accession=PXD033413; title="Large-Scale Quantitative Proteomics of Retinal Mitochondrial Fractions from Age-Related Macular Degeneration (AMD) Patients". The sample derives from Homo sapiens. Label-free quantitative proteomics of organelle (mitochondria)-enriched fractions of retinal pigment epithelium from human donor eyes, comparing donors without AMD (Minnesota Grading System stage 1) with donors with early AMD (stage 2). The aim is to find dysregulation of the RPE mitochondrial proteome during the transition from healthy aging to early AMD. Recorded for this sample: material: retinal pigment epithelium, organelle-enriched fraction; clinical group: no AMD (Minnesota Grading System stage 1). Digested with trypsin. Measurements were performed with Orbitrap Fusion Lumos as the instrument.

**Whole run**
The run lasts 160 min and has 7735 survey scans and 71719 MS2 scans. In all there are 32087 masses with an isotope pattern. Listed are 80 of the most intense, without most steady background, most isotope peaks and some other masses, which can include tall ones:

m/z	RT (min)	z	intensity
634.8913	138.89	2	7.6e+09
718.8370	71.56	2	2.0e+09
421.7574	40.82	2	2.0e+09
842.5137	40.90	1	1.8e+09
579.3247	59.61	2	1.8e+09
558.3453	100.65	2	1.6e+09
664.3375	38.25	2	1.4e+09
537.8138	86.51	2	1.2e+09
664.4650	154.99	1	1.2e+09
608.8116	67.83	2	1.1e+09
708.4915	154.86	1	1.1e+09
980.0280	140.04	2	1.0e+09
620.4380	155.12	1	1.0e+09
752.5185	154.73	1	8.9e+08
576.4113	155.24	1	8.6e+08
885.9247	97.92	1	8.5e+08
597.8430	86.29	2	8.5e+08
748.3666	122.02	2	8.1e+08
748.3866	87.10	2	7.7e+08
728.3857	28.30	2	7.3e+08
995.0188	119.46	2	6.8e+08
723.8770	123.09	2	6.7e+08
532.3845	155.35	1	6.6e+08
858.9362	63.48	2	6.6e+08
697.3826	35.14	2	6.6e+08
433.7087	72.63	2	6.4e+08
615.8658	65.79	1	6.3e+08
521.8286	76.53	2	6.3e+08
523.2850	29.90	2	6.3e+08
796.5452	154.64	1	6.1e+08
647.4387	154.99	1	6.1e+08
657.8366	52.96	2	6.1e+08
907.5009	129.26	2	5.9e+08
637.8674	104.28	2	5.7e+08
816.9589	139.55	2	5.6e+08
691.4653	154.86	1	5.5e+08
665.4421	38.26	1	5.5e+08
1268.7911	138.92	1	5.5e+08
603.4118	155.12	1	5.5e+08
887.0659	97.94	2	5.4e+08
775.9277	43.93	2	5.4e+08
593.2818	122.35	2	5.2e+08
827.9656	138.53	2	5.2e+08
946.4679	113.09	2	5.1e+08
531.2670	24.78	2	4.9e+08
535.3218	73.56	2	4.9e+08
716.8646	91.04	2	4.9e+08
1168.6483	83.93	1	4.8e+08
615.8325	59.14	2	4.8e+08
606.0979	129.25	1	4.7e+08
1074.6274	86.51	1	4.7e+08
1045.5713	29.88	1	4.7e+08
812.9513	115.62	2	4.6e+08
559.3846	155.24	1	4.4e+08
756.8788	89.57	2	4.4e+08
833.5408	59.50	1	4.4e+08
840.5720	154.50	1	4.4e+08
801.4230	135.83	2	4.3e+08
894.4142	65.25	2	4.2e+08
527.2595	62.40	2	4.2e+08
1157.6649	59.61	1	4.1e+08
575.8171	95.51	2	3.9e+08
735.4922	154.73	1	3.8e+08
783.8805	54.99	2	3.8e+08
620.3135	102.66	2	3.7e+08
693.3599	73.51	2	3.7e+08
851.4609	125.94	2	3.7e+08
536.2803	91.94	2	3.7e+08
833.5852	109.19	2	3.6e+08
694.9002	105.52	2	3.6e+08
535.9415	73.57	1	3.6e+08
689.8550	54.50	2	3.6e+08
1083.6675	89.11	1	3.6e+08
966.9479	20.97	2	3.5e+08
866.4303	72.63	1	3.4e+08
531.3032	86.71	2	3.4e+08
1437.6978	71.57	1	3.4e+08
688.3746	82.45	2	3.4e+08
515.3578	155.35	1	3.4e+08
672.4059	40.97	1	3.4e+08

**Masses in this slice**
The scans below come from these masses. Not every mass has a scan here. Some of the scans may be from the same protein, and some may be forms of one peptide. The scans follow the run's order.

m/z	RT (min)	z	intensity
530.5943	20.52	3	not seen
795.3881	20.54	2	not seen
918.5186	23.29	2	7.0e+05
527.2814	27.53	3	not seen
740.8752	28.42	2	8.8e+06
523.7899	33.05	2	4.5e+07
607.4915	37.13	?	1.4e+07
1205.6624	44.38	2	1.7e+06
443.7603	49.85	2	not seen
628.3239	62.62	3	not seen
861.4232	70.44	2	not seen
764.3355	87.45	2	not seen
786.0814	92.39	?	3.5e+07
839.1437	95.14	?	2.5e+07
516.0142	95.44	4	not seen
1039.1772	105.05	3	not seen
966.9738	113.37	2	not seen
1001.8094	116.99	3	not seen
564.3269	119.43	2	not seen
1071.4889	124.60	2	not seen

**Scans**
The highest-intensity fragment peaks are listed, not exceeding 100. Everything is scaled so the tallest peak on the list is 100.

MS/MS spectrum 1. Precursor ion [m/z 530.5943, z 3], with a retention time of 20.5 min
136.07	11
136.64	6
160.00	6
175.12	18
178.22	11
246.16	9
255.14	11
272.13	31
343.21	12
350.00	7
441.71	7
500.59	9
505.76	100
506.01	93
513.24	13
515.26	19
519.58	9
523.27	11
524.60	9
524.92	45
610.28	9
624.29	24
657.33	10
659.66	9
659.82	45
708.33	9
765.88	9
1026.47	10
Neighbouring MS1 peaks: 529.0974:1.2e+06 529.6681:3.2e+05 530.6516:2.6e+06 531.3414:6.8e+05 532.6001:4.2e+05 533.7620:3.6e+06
Call: RDHRPPC(+57.02)AQEAPR (0.90)
Source protein: Sequestosome-1 (SQSTM1, Q13501)
Peak identities: 175.12 [y(1)] | 255.14 [y(2)-NH3] | 272.13 [b(2)] | 343.21 [y(3)] | 513.24 [y(9)^2+] | 524.92 [precursor-NH3^3+] | 624.29 [b(10)^2+] | 708.33 [b(12)^2+]

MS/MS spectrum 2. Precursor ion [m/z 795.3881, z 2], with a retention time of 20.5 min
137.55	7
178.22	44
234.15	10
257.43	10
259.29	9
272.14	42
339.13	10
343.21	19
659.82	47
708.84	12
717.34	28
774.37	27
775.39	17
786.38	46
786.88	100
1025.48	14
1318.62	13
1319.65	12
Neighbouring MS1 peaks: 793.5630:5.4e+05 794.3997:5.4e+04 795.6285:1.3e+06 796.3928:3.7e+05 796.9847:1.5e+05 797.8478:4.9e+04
Call: RDHRPPC(+57.02)AQEAPR (0.90)
Source protein: Sequestosome-1 (SQSTM1, Q13501)
Peak identities: 272.14 [b(2)] | 343.21 [y(3)] | 659.82 [y(11)^2+] | 717.34 [y(12)^2+] | 786.38 [precursor-H2O^2+] | 786.88 [precursor-NH3^2+] | 1025.48 [y(9)] | 1318.62 [b(11)]

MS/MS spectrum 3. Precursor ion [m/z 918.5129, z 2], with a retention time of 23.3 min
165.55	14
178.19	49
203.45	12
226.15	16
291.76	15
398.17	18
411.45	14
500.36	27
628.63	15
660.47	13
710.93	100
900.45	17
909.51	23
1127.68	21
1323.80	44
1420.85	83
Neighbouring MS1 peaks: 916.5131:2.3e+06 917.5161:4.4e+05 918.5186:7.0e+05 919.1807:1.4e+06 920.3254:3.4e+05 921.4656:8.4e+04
Call: EATNPPVIQEEKPKKK (0.90)
Source protein: Protein disulfide-isomerase A3 (PDIA3, P30101)
Peak identities: 226.15 [internal-KP] | 398.17 [b(4)-H2O] | 500.36 [y(4)] | 710.93 [y(12)^2+] | 909.51 [precursor-H2O^2+] | 1127.68 [y(9)] | 1323.80 [y(11)] | 1420.85 [y(12)]

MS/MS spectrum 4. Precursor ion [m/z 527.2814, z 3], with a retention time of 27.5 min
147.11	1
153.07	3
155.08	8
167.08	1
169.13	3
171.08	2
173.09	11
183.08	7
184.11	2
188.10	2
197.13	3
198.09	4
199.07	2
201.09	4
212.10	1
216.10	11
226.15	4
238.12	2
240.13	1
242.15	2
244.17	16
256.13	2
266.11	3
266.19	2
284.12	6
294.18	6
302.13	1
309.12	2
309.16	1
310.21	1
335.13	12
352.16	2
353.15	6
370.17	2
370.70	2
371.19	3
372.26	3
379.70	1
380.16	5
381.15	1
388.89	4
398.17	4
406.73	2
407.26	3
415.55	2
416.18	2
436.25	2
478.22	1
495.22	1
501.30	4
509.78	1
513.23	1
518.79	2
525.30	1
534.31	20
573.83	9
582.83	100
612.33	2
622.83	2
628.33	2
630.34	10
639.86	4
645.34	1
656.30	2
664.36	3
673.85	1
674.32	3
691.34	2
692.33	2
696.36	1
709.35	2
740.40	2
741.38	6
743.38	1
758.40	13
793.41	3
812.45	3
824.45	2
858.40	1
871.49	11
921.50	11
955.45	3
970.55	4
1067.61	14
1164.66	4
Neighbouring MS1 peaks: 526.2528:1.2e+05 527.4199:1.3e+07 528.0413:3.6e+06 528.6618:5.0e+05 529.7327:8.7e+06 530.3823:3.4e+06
Compared with scan 3, this peptide measures about 256.19 Da lighter. Shifted by that mass, divided by the ion's charge: scan 3's y(4) to 244.17 (y(2) here), y(9) to 871.49 (y(7) here), y(11) to 1067.61 (y(9) here), y(12) to 1164.66 (y(10) here), y(12)^2+ to 582.83 (y(10)^2+ here).
Call: EATNPPVIQEEKPK (0.99)
Source protein: Protein disulfide-isomerase A3 (PDIA3, P30101)
Peak identities: 147.11 [y(1)] | 169.13 [internal-PV-CO] | 173.09 [a(2)] | 183.08 [b(2)-H2O] | 184.11 [internal-NP-CO] | 188.10 [internal-TN-CO] | 197.13 [internal-PV] | 198.09 [internal-TN-H2O] | 201.09 [b(2)] | 212.10 [internal-NP] | 216.10 [internal-TN] | 226.15 [y(2)-H2O] | 242.15 [y(4)-H2O^2+] | 244.17 [y(2)] | 284.12 [b(3)-H2O] | 294.18 [internal-PPV] | 302.13 [b(3)] | 309.16 [internal-NPP] | 310.21 [internal-PVI] | 370.70 [y(6)-H2O^2+] | 371.19 [y(6)-NH3^2+] | 372.26 [y(3)] | 379.70 [y(6)^2+] | 398.17 [b(4)-H2O] | 407.26 [internal-PPVI] | 416.18 [b(4)] | 436.25 [y(7)^2+] | 495.22 [b(5)-H2O] | 501.30 [y(4)] | 513.23 [b(5)] | 525.30 [y(9)-H2O^2+] | 534.31 [y(9)^2+] | 573.83 [y(10)-H2O^2+] | 582.83 [y(10)^2+] | 612.33 [y(5)-H2O] | 630.34 [y(5)] | 639.86 [y(11)^2+] | 664.36 [internal-PPVIQE] | 691.34 [b(7)-H2O] | 692.33 [b(7)-NH3] | 709.35 [b(7)] | 740.40 [y(6)-H2O] | 741.38 [y(6)-NH3] | 758.40 [y(6)] | 871.49 [y(7)] | 970.55 [y(8)] | 1067.61 [y(9)] | 1164.66 [y(10)]

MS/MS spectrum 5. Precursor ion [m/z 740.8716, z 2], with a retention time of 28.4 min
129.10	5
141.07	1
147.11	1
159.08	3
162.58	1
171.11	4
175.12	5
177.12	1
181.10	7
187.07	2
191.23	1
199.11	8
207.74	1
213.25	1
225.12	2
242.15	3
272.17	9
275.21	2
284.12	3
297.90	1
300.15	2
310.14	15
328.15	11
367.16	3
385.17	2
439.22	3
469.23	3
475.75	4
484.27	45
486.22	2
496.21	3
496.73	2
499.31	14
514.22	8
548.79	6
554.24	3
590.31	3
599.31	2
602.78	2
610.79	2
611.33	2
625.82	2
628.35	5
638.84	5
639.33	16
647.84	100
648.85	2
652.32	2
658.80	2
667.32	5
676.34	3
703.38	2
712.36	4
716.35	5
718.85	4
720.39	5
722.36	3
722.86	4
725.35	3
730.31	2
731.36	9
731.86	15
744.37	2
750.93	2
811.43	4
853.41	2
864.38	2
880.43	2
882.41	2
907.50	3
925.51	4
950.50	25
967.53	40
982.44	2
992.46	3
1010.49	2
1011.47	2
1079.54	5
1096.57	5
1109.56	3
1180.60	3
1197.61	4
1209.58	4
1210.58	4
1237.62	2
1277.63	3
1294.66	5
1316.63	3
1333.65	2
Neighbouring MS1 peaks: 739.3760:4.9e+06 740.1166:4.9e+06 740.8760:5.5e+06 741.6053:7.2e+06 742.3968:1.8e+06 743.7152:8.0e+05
Call: GEPTEPEIEARPR (0.99)
Source protein: Monocarboxylate transporter 3 (SLC16A8, O95907)
Peak identities: 159.08 [a(2)] | 171.11 [internal-PT-CO] | 175.12 [y(1)] | 181.10 [internal-PT-H2O] | 187.07 [b(2)] | 199.11 [internal-PT] | 272.17 [y(2)] | 284.12 [b(3)] | 310.14 [internal-EPT-H2O] | 328.15 [internal-EPT] | 367.16 [b(4)-H2O] | 385.17 [b(4)] | 469.23 [internal-EPEI] | 475.75 [y(8)-NH3^2+] | 484.27 [y(8)^2+] | 486.22 [a(5)] | 496.21 [b(5)-H2O] | 499.31 [y(4)] | 514.22 [b(5)] | 548.79 [y(9)^2+] | 554.24 [internal-PTEPE] | 590.31 [y(10)-H2O^2+] | 599.31 [y(10)^2+] | 611.33 [y(5)-NH3] | 628.35 [y(5)] | 638.84 [y(11)-H2O^2+] | 639.33 [y(11)-NH3^2+] | 647.84 [y(11)^2+] | 712.36 [y(12)^2+] | 731.86 [precursor-H2O^2+] | 950.50 [y(8)-NH3] | 967.53 [y(8)] | 982.44 [b(9)] | 1079.54 [y(9)-NH3] | 1096.57 [y(9)] | 1180.60 [y(10)-NH3] | 1209.58 [b(11)] | 1210.58 [b(11) M+1]

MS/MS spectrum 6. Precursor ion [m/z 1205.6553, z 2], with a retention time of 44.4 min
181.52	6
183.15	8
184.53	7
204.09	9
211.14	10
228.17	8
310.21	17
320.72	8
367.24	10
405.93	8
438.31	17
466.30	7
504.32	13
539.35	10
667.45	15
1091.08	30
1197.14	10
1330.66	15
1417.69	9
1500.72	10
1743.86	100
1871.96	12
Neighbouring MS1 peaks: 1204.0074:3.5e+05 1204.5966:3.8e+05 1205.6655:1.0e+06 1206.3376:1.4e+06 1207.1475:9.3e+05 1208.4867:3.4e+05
Call: TKPIVKPQTSPEYGQGINPISR (0.60); else another sequence or form (0.40)
Source protein: Double-stranded RNA-binding protein Staufen homolog 1 (STAU1, O95793), if the peptide is right
Peak identities: 183.15 [internal-PI-CO] | 211.14 [internal-PI] | 228.17 [internal-VK] | 310.21 [internal-PIV] | 438.31 [internal-KPIV] | 539.35 [b(5)] | 667.45 [b(6)] | 1091.08 [y(20)^2+] | 1197.14 [precursor-NH3^2+] | 1330.66 [y(12)] | 1417.69 [y(13)] | 1500.72 [y(14)-H2O] | 1743.86 [y(16)] | 1871.96 [y(17)]

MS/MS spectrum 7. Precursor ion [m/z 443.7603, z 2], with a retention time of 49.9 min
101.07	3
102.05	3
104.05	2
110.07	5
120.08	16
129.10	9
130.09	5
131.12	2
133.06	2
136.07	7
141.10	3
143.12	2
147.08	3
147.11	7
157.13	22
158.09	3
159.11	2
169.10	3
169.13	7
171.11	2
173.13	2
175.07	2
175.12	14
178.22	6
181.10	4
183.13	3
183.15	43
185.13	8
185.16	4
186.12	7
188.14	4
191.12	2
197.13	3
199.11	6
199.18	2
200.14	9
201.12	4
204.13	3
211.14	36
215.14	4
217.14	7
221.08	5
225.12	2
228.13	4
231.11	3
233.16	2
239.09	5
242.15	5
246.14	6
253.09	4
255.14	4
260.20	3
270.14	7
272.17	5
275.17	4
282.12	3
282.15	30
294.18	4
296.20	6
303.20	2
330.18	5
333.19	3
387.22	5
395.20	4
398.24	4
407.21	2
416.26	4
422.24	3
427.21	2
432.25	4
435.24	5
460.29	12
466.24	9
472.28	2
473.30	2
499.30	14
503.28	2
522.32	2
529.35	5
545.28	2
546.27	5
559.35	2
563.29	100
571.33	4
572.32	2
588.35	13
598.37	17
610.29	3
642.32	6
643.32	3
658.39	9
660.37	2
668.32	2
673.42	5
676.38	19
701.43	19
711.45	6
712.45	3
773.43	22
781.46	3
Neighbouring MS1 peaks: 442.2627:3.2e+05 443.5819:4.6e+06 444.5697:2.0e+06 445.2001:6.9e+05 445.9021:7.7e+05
Call: IPLPAGYR (0.99)
Source protein: Lanosterol synthase (LSS, P48449)
Peak identities: 136.07 [imm. Y] | 141.10 [internal-PA-CO] | 158.09 [y(1)-NH3] | 169.10 [internal-PA] | 175.12 [y(1)] | 183.15 [a(2)] | 211.14 [b(2)] | 282.15 [y(5)^2+] | 330.18 [y(6)-NH3^2+] | 387.22 [y(7)^2+] | 395.20 [y(3)] | 466.24 [y(4)] | 546.27 [y(5)-NH3] | 563.29 [y(5)] | 676.38 [y(6)] | 773.43 [y(7)]

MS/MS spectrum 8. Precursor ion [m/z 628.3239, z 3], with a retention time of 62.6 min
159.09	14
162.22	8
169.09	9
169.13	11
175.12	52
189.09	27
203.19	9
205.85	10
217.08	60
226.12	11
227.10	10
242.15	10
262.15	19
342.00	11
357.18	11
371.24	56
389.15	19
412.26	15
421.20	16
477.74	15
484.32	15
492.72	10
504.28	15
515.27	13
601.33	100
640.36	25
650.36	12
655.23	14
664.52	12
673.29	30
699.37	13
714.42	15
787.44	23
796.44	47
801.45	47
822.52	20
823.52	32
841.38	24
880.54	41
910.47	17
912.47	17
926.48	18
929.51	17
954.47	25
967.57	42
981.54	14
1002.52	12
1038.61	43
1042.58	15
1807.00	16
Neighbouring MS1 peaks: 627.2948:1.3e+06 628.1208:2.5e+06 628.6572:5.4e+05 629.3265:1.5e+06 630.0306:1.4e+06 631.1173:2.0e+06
Call: MC(+57.02)RPQPALQSLPLESR (0.99)
Source protein: Semaphorin-3B (SEMA3B, Q13214)
Peak identities: 175.12 [y(1)] | 189.09 [internal-ES-CO] | 217.08 [internal-ES] | 226.12 [internal-PQ] | 262.15 [y(2)] | 421.20 [b(7)^2+] | 477.74 [b(8)^2+] | 504.28 [y(4)] | 601.33 [y(5)] | 673.29 [b(5)] | 714.42 [y(6)] | 787.44 [y(14)-H2O^2+] | 796.44 [y(14)^2+] | 801.45 [y(7)] | 841.38 [b(7)] | 912.47 [y(8)-NH3] | 926.48 [a(8)] | 929.51 [y(8)] | 954.47 [b(8)] | 1042.58 [y(9)]

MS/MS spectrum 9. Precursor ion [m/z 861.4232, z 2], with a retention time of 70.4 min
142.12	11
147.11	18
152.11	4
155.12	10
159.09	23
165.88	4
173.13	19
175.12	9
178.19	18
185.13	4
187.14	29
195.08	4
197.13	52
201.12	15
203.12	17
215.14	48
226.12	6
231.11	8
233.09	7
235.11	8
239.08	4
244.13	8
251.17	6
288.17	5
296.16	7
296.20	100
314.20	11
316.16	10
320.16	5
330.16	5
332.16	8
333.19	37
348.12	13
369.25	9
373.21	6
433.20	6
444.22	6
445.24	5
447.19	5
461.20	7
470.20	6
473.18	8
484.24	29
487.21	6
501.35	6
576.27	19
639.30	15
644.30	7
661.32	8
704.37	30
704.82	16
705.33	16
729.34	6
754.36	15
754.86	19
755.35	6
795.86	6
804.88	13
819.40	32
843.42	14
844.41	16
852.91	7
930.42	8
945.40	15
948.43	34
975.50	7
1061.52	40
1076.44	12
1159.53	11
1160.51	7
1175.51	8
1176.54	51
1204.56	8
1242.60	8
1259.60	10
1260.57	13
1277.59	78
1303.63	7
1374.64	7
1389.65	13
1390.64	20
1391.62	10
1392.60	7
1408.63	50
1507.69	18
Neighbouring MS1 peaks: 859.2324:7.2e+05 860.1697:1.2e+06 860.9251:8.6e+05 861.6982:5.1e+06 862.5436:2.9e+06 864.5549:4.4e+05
Call: LTVMTDLEDKNEWK (0.99)
Source protein: Vesicular integral-membrane protein VIP36 (LMAN2, Q12907)
Peak identities: 147.11 [y(1)] | 159.09 [imm. W] | 173.13 [internal-TV-CO] | 187.14 [a(2)] | 197.13 [b(2)-H2O] | 201.12 [internal-TV] | 203.12 [internal-VM-CO] | 215.14 [b(2)] | 231.11 [internal-VM] | 233.09 [internal-MT] | 244.13 [internal-DK] | 296.20 [b(3)-H2O] | 314.20 [b(3)] | 316.16 [y(2)-NH3] | 332.16 [internal-TVM] | 333.19 [y(2)] | 348.12 [internal-MTD] | 444.22 [y(3)-H2O] | 445.24 [b(4)] | 461.20 [internal-MTDL] | 473.18 [internal-DLED] | 487.21 [internal-EDKN] | 576.27 [y(4)] | 639.30 [y(10)^2+] | 661.32 [b(6)] | 704.37 [y(5)] | 704.82 [y(11)^2+] | 754.36 [y(12)^2+] | 754.86 [y(12)^2+ M+1] | 804.88 [y(13)^2+] | 819.40 [y(6)] | 852.91 [precursor-NH3^2+] | 930.42 [y(7)-H2O] | 948.43 [y(7)] | 1061.52 [y(8)] | 1176.54 [y(9)] | 1242.60 [b(11)-H2O] | 1260.57 [y(10)-NH3] | 1277.59 [y(10)] | 1389.65 [b(12)] | 1390.64 [b(12) M+1] | 1408.63 [y(11)] | 1507.69 [y(12)]

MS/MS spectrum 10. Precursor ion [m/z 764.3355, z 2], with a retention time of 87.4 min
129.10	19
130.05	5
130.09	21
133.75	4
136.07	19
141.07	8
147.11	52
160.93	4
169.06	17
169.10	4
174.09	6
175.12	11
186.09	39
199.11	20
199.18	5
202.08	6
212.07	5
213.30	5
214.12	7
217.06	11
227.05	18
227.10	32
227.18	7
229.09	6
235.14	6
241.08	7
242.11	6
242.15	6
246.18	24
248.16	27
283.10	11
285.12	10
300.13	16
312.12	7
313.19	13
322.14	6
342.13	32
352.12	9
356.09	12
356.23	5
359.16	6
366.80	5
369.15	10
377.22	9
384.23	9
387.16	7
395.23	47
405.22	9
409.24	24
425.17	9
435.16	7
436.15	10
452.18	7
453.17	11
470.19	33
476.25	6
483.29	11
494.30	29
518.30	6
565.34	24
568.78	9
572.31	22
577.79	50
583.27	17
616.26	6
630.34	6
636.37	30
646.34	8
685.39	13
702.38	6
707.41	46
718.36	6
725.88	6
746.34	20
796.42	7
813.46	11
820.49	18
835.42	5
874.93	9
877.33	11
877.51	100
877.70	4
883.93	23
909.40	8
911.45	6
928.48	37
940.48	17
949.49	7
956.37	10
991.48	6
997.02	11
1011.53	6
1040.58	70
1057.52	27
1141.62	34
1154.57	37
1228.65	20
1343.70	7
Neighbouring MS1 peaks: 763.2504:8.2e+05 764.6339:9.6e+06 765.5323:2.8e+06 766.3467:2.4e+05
Call: no peptide assigned

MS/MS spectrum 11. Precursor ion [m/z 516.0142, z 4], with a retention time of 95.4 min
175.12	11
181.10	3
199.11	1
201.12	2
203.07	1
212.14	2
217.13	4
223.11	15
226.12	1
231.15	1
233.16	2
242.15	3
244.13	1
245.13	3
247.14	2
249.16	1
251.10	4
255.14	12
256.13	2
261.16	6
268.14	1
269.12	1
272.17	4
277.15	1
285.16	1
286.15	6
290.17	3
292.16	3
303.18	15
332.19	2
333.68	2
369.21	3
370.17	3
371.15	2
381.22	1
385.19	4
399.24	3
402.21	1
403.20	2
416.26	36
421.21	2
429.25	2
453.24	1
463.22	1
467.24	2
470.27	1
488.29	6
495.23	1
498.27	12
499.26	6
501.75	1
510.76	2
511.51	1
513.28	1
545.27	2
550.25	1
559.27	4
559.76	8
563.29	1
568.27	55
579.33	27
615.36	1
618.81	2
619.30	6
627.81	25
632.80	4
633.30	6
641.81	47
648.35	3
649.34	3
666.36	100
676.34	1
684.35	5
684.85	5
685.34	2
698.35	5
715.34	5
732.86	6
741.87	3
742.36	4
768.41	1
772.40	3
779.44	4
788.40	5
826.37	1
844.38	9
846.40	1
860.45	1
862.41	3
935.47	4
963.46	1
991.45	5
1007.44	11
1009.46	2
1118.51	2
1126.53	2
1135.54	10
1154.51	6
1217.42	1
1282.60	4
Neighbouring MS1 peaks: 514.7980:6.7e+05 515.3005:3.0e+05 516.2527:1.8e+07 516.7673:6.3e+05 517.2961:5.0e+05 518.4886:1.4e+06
Call: KYEGGRELSDFISYLQR (0.99)
Source protein: Protein disulfide-isomerase A3 (PDIA3, P30101)
Peak identities: 175.12 [y(1)] | 201.12 [internal-LS] | 203.07 [internal-SD] | 223.11 [internal-SY-CO] | 242.15 [internal-LQ] | 249.16 [internal-YL-CO] | 251.10 [internal-SY] | 277.15 [internal-YL] | 286.15 [y(2)-NH3] | 290.17 [y(4)^2+] | 292.16 [b(2)] | 303.18 [y(2)] | 333.68 [y(5)^2+] | 381.22 [y(6)-H2O^2+] | 399.24 [y(3)-NH3] | 403.20 [b(3)-H2O] | 416.26 [y(3)] | 421.21 [b(3)] | 463.22 [internal-LSDF] | 467.24 [b(8)^2+] | 501.75 [b(9)-H2O^2+] | 510.76 [b(9)^2+] | 511.51 [precursor-H2O^4+] | 559.27 [b(10)-H2O^2+] | 559.76 [b(10)-NH3^2+] | 568.27 [b(10)^2+] | 579.33 [y(4)] | 632.80 [b(11)-H2O^2+] | 633.30 [b(11)-NH3^2+] | 641.81 [b(11)^2+] | 648.35 [y(5)-H2O] | 666.36 [y(5)] | 698.35 [b(12)^2+] | 732.86 [b(13)-H2O^2+] | 741.87 [b(13)^2+] | 742.36 [b(13)^2+ M+1] | 779.44 [y(6)] | 1118.51 [b(10)-NH3] | 1135.54 [b(10)] | 1282.60 [b(11)]

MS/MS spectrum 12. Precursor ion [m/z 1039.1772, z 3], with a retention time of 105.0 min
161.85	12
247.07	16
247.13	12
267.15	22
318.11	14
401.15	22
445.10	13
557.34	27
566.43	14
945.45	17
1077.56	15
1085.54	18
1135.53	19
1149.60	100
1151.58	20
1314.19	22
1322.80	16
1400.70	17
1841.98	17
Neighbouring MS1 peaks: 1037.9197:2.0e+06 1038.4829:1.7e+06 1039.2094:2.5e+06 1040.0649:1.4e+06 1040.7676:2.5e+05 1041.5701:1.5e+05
Call: MDATANDVPSPYEVRGFPTIYFSPANKK (0.60); else another sequence or form (0.40)
Source protein: Protein disulfide-isomerase A3 (PDIA3, P30101), if the peptide is right
Peak identities: 247.07 [b(2)] | 318.11 [b(3)] | 401.15 [b(4)-H2O] | 557.34 [y(5)] | 1149.60 [y(20)^2+]

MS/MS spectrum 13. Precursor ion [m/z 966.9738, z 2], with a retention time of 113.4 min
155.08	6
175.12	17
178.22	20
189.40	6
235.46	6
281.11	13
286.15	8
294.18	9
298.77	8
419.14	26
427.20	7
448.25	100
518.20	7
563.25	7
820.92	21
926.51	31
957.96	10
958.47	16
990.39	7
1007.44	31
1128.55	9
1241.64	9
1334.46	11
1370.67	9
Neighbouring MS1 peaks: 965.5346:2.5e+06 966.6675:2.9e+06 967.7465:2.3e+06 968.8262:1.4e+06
Call: YEGGRELSDFISYLQR (0.90)
Source protein: Protein disulfide-isomerase A3 (PDIA3, P30101)
Peak identities: 175.12 [y(1)] | 286.15 [y(2)-NH3] | 563.25 [b(5)] | 820.92 [y(14)^2+] | 926.51 [y(7)] | 957.96 [precursor-H2O^2+] | 958.47 [precursor-NH3^2+] | 990.39 [b(9)-NH3] | 1007.44 [b(9)] | 1128.55 [y(9)] | 1241.64 [y(10)] | 1370.67 [y(11)]

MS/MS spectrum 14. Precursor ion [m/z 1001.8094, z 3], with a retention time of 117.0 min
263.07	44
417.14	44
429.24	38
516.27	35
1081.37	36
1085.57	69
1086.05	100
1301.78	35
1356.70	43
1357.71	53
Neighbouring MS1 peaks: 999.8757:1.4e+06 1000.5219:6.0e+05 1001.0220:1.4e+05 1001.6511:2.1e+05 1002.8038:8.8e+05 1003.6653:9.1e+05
Call: M(+15.99)DATANDVPSPYEVRGFPTIYFSPANK (0.60); else another sequence or form (0.40)
Source protein: Protein disulfide-isomerase A3 (PDIA3, P30101), if the peptide is right
Peak identities: 263.07 [b(2)] | 417.14 [b(4)-H2O] | 429.24 [y(4)] | 516.27 [y(5)] | 1085.57 [y(19)^2+]

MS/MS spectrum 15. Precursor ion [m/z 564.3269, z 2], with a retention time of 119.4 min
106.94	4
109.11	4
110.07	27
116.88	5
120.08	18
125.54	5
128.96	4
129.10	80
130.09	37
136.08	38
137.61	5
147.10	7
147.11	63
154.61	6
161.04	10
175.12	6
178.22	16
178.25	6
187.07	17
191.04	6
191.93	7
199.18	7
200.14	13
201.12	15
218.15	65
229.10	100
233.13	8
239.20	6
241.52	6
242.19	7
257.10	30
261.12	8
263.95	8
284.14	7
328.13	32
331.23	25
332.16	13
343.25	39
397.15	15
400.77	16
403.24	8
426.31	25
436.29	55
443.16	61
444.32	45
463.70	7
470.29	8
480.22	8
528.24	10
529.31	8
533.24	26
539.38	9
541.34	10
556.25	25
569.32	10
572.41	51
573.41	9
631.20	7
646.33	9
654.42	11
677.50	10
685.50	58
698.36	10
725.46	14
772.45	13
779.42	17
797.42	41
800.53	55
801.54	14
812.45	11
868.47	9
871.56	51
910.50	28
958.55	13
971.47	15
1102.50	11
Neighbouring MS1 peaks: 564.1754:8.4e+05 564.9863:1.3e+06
Call: C(+39.99)IADLKLLAK (0.75); else another sequence or form (0.25)
Source protein: ATP synthase peripheral stalk subunit b, mitochondrial (ATP5PB, P24539), if the peptide is right
Peak identities: 129.10 [y(1)-H2O] | 130.09 [y(1)-NH3] | 147.11 [y(1)] | 187.07 [internal-AD] | 200.14 [y(2)-H2O] | 201.12 [y(2)-NH3] | 218.15 [y(2)] | 229.10 [a(2)] | 242.19 [internal-LK] | 257.10 [b(2)] | 328.13 [b(3)] | 331.23 [y(3)] | 343.25 [y(6)^2+] | 400.77 [y(7)^2+] | 426.31 [y(4)-H2O] | 436.29 [y(8)^2+] | 443.16 [b(4)] | 444.32 [y(4)] | 556.25 [b(5)] | 572.41 [y(5)] | 685.50 [y(6)] | 779.42 [b(7)-H2O] | 797.42 [b(7)] | 800.53 [y(7)] | 871.56 [y(8)] | 910.50 [b(8)]

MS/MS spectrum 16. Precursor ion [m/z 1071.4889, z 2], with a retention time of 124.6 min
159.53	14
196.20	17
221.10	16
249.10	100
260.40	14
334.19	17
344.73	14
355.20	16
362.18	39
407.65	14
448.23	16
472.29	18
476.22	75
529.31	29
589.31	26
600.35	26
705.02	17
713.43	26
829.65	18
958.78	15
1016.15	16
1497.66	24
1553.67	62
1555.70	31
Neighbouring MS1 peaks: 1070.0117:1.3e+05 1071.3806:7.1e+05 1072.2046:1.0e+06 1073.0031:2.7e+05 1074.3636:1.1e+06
Call: (-18.01)-EHINLGC(+57.02)DMDFDIAGPSIR (0.40); else another sequence or form (0.60)
Source protein: Non-selective voltage-gated ion channel VDAC1 (VDAC1, P21796), if the peptide is right
Peak identities: 221.10 [a(2)] | 249.10 [b(2)] | 334.19 [a(3)] | 355.20 [internal-GPSI] | 362.18 [b(3)] | 448.23 [a(4)] | 472.29 [y(4)] | 476.22 [b(4)] | 529.31 [y(5)] | 589.31 [b(5)] | 600.35 [y(6)] | 713.43 [y(7)] | 1553.67 [y(14)]

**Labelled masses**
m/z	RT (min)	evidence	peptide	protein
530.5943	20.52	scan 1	RDHRPPC(+57.02)AQEAPR	SQSTM1
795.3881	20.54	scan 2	RDHRPPC(+57.02)AQEAPR	SQSTM1
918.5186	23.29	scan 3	EATNPPVIQEEKPKKK	PDIA3
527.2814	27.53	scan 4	EATNPPVIQEEKPK	PDIA3
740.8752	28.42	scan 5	GEPTEPEIEARPR	SLC16A8
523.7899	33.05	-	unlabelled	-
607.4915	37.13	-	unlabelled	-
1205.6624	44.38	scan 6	TKPIVKPQTSPEYGQGINPISR (uncertain)	STAU1, if the peptide is right
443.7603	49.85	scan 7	IPLPAGYR	LSS
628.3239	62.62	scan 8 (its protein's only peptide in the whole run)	MC(+57.02)RPQPALQSLPLESR	SEMA3B (rests on one peptide)
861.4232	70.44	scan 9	LTVMTDLEDKNEWK	LMAN2
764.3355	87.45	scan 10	unlabelled	-
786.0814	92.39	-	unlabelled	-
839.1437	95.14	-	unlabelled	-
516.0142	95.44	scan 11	KYEGGRELSDFISYLQR	PDIA3
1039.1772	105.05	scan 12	MDATANDVPSPYEVRGFPTIYFSPANKK (uncertain)	PDIA3, if the peptide is right
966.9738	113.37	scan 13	YEGGRELSDFISYLQR	PDIA3
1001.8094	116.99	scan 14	M(+15.99)DATANDVPSPYEVRGFPTIYFSPANK (uncertain)	PDIA3, if the peptide is right
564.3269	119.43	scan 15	C(+39.99)IADLKLLAK (uncertain)	ATP5PB, if the peptide is right
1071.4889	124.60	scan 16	(-18.01)-EHINLGC(+57.02)DMDFDIAGPSIR (only a guess)	VDAC1, if the peptide is right

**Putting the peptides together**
- Scans 3, 4, 11 and 13: 4 peptides of Protein disulfide-isomerase A3 (PDIA3, P30101). These scans cover residues 466-498 of its 505 residues. Scans 12 and 14 may belong here too.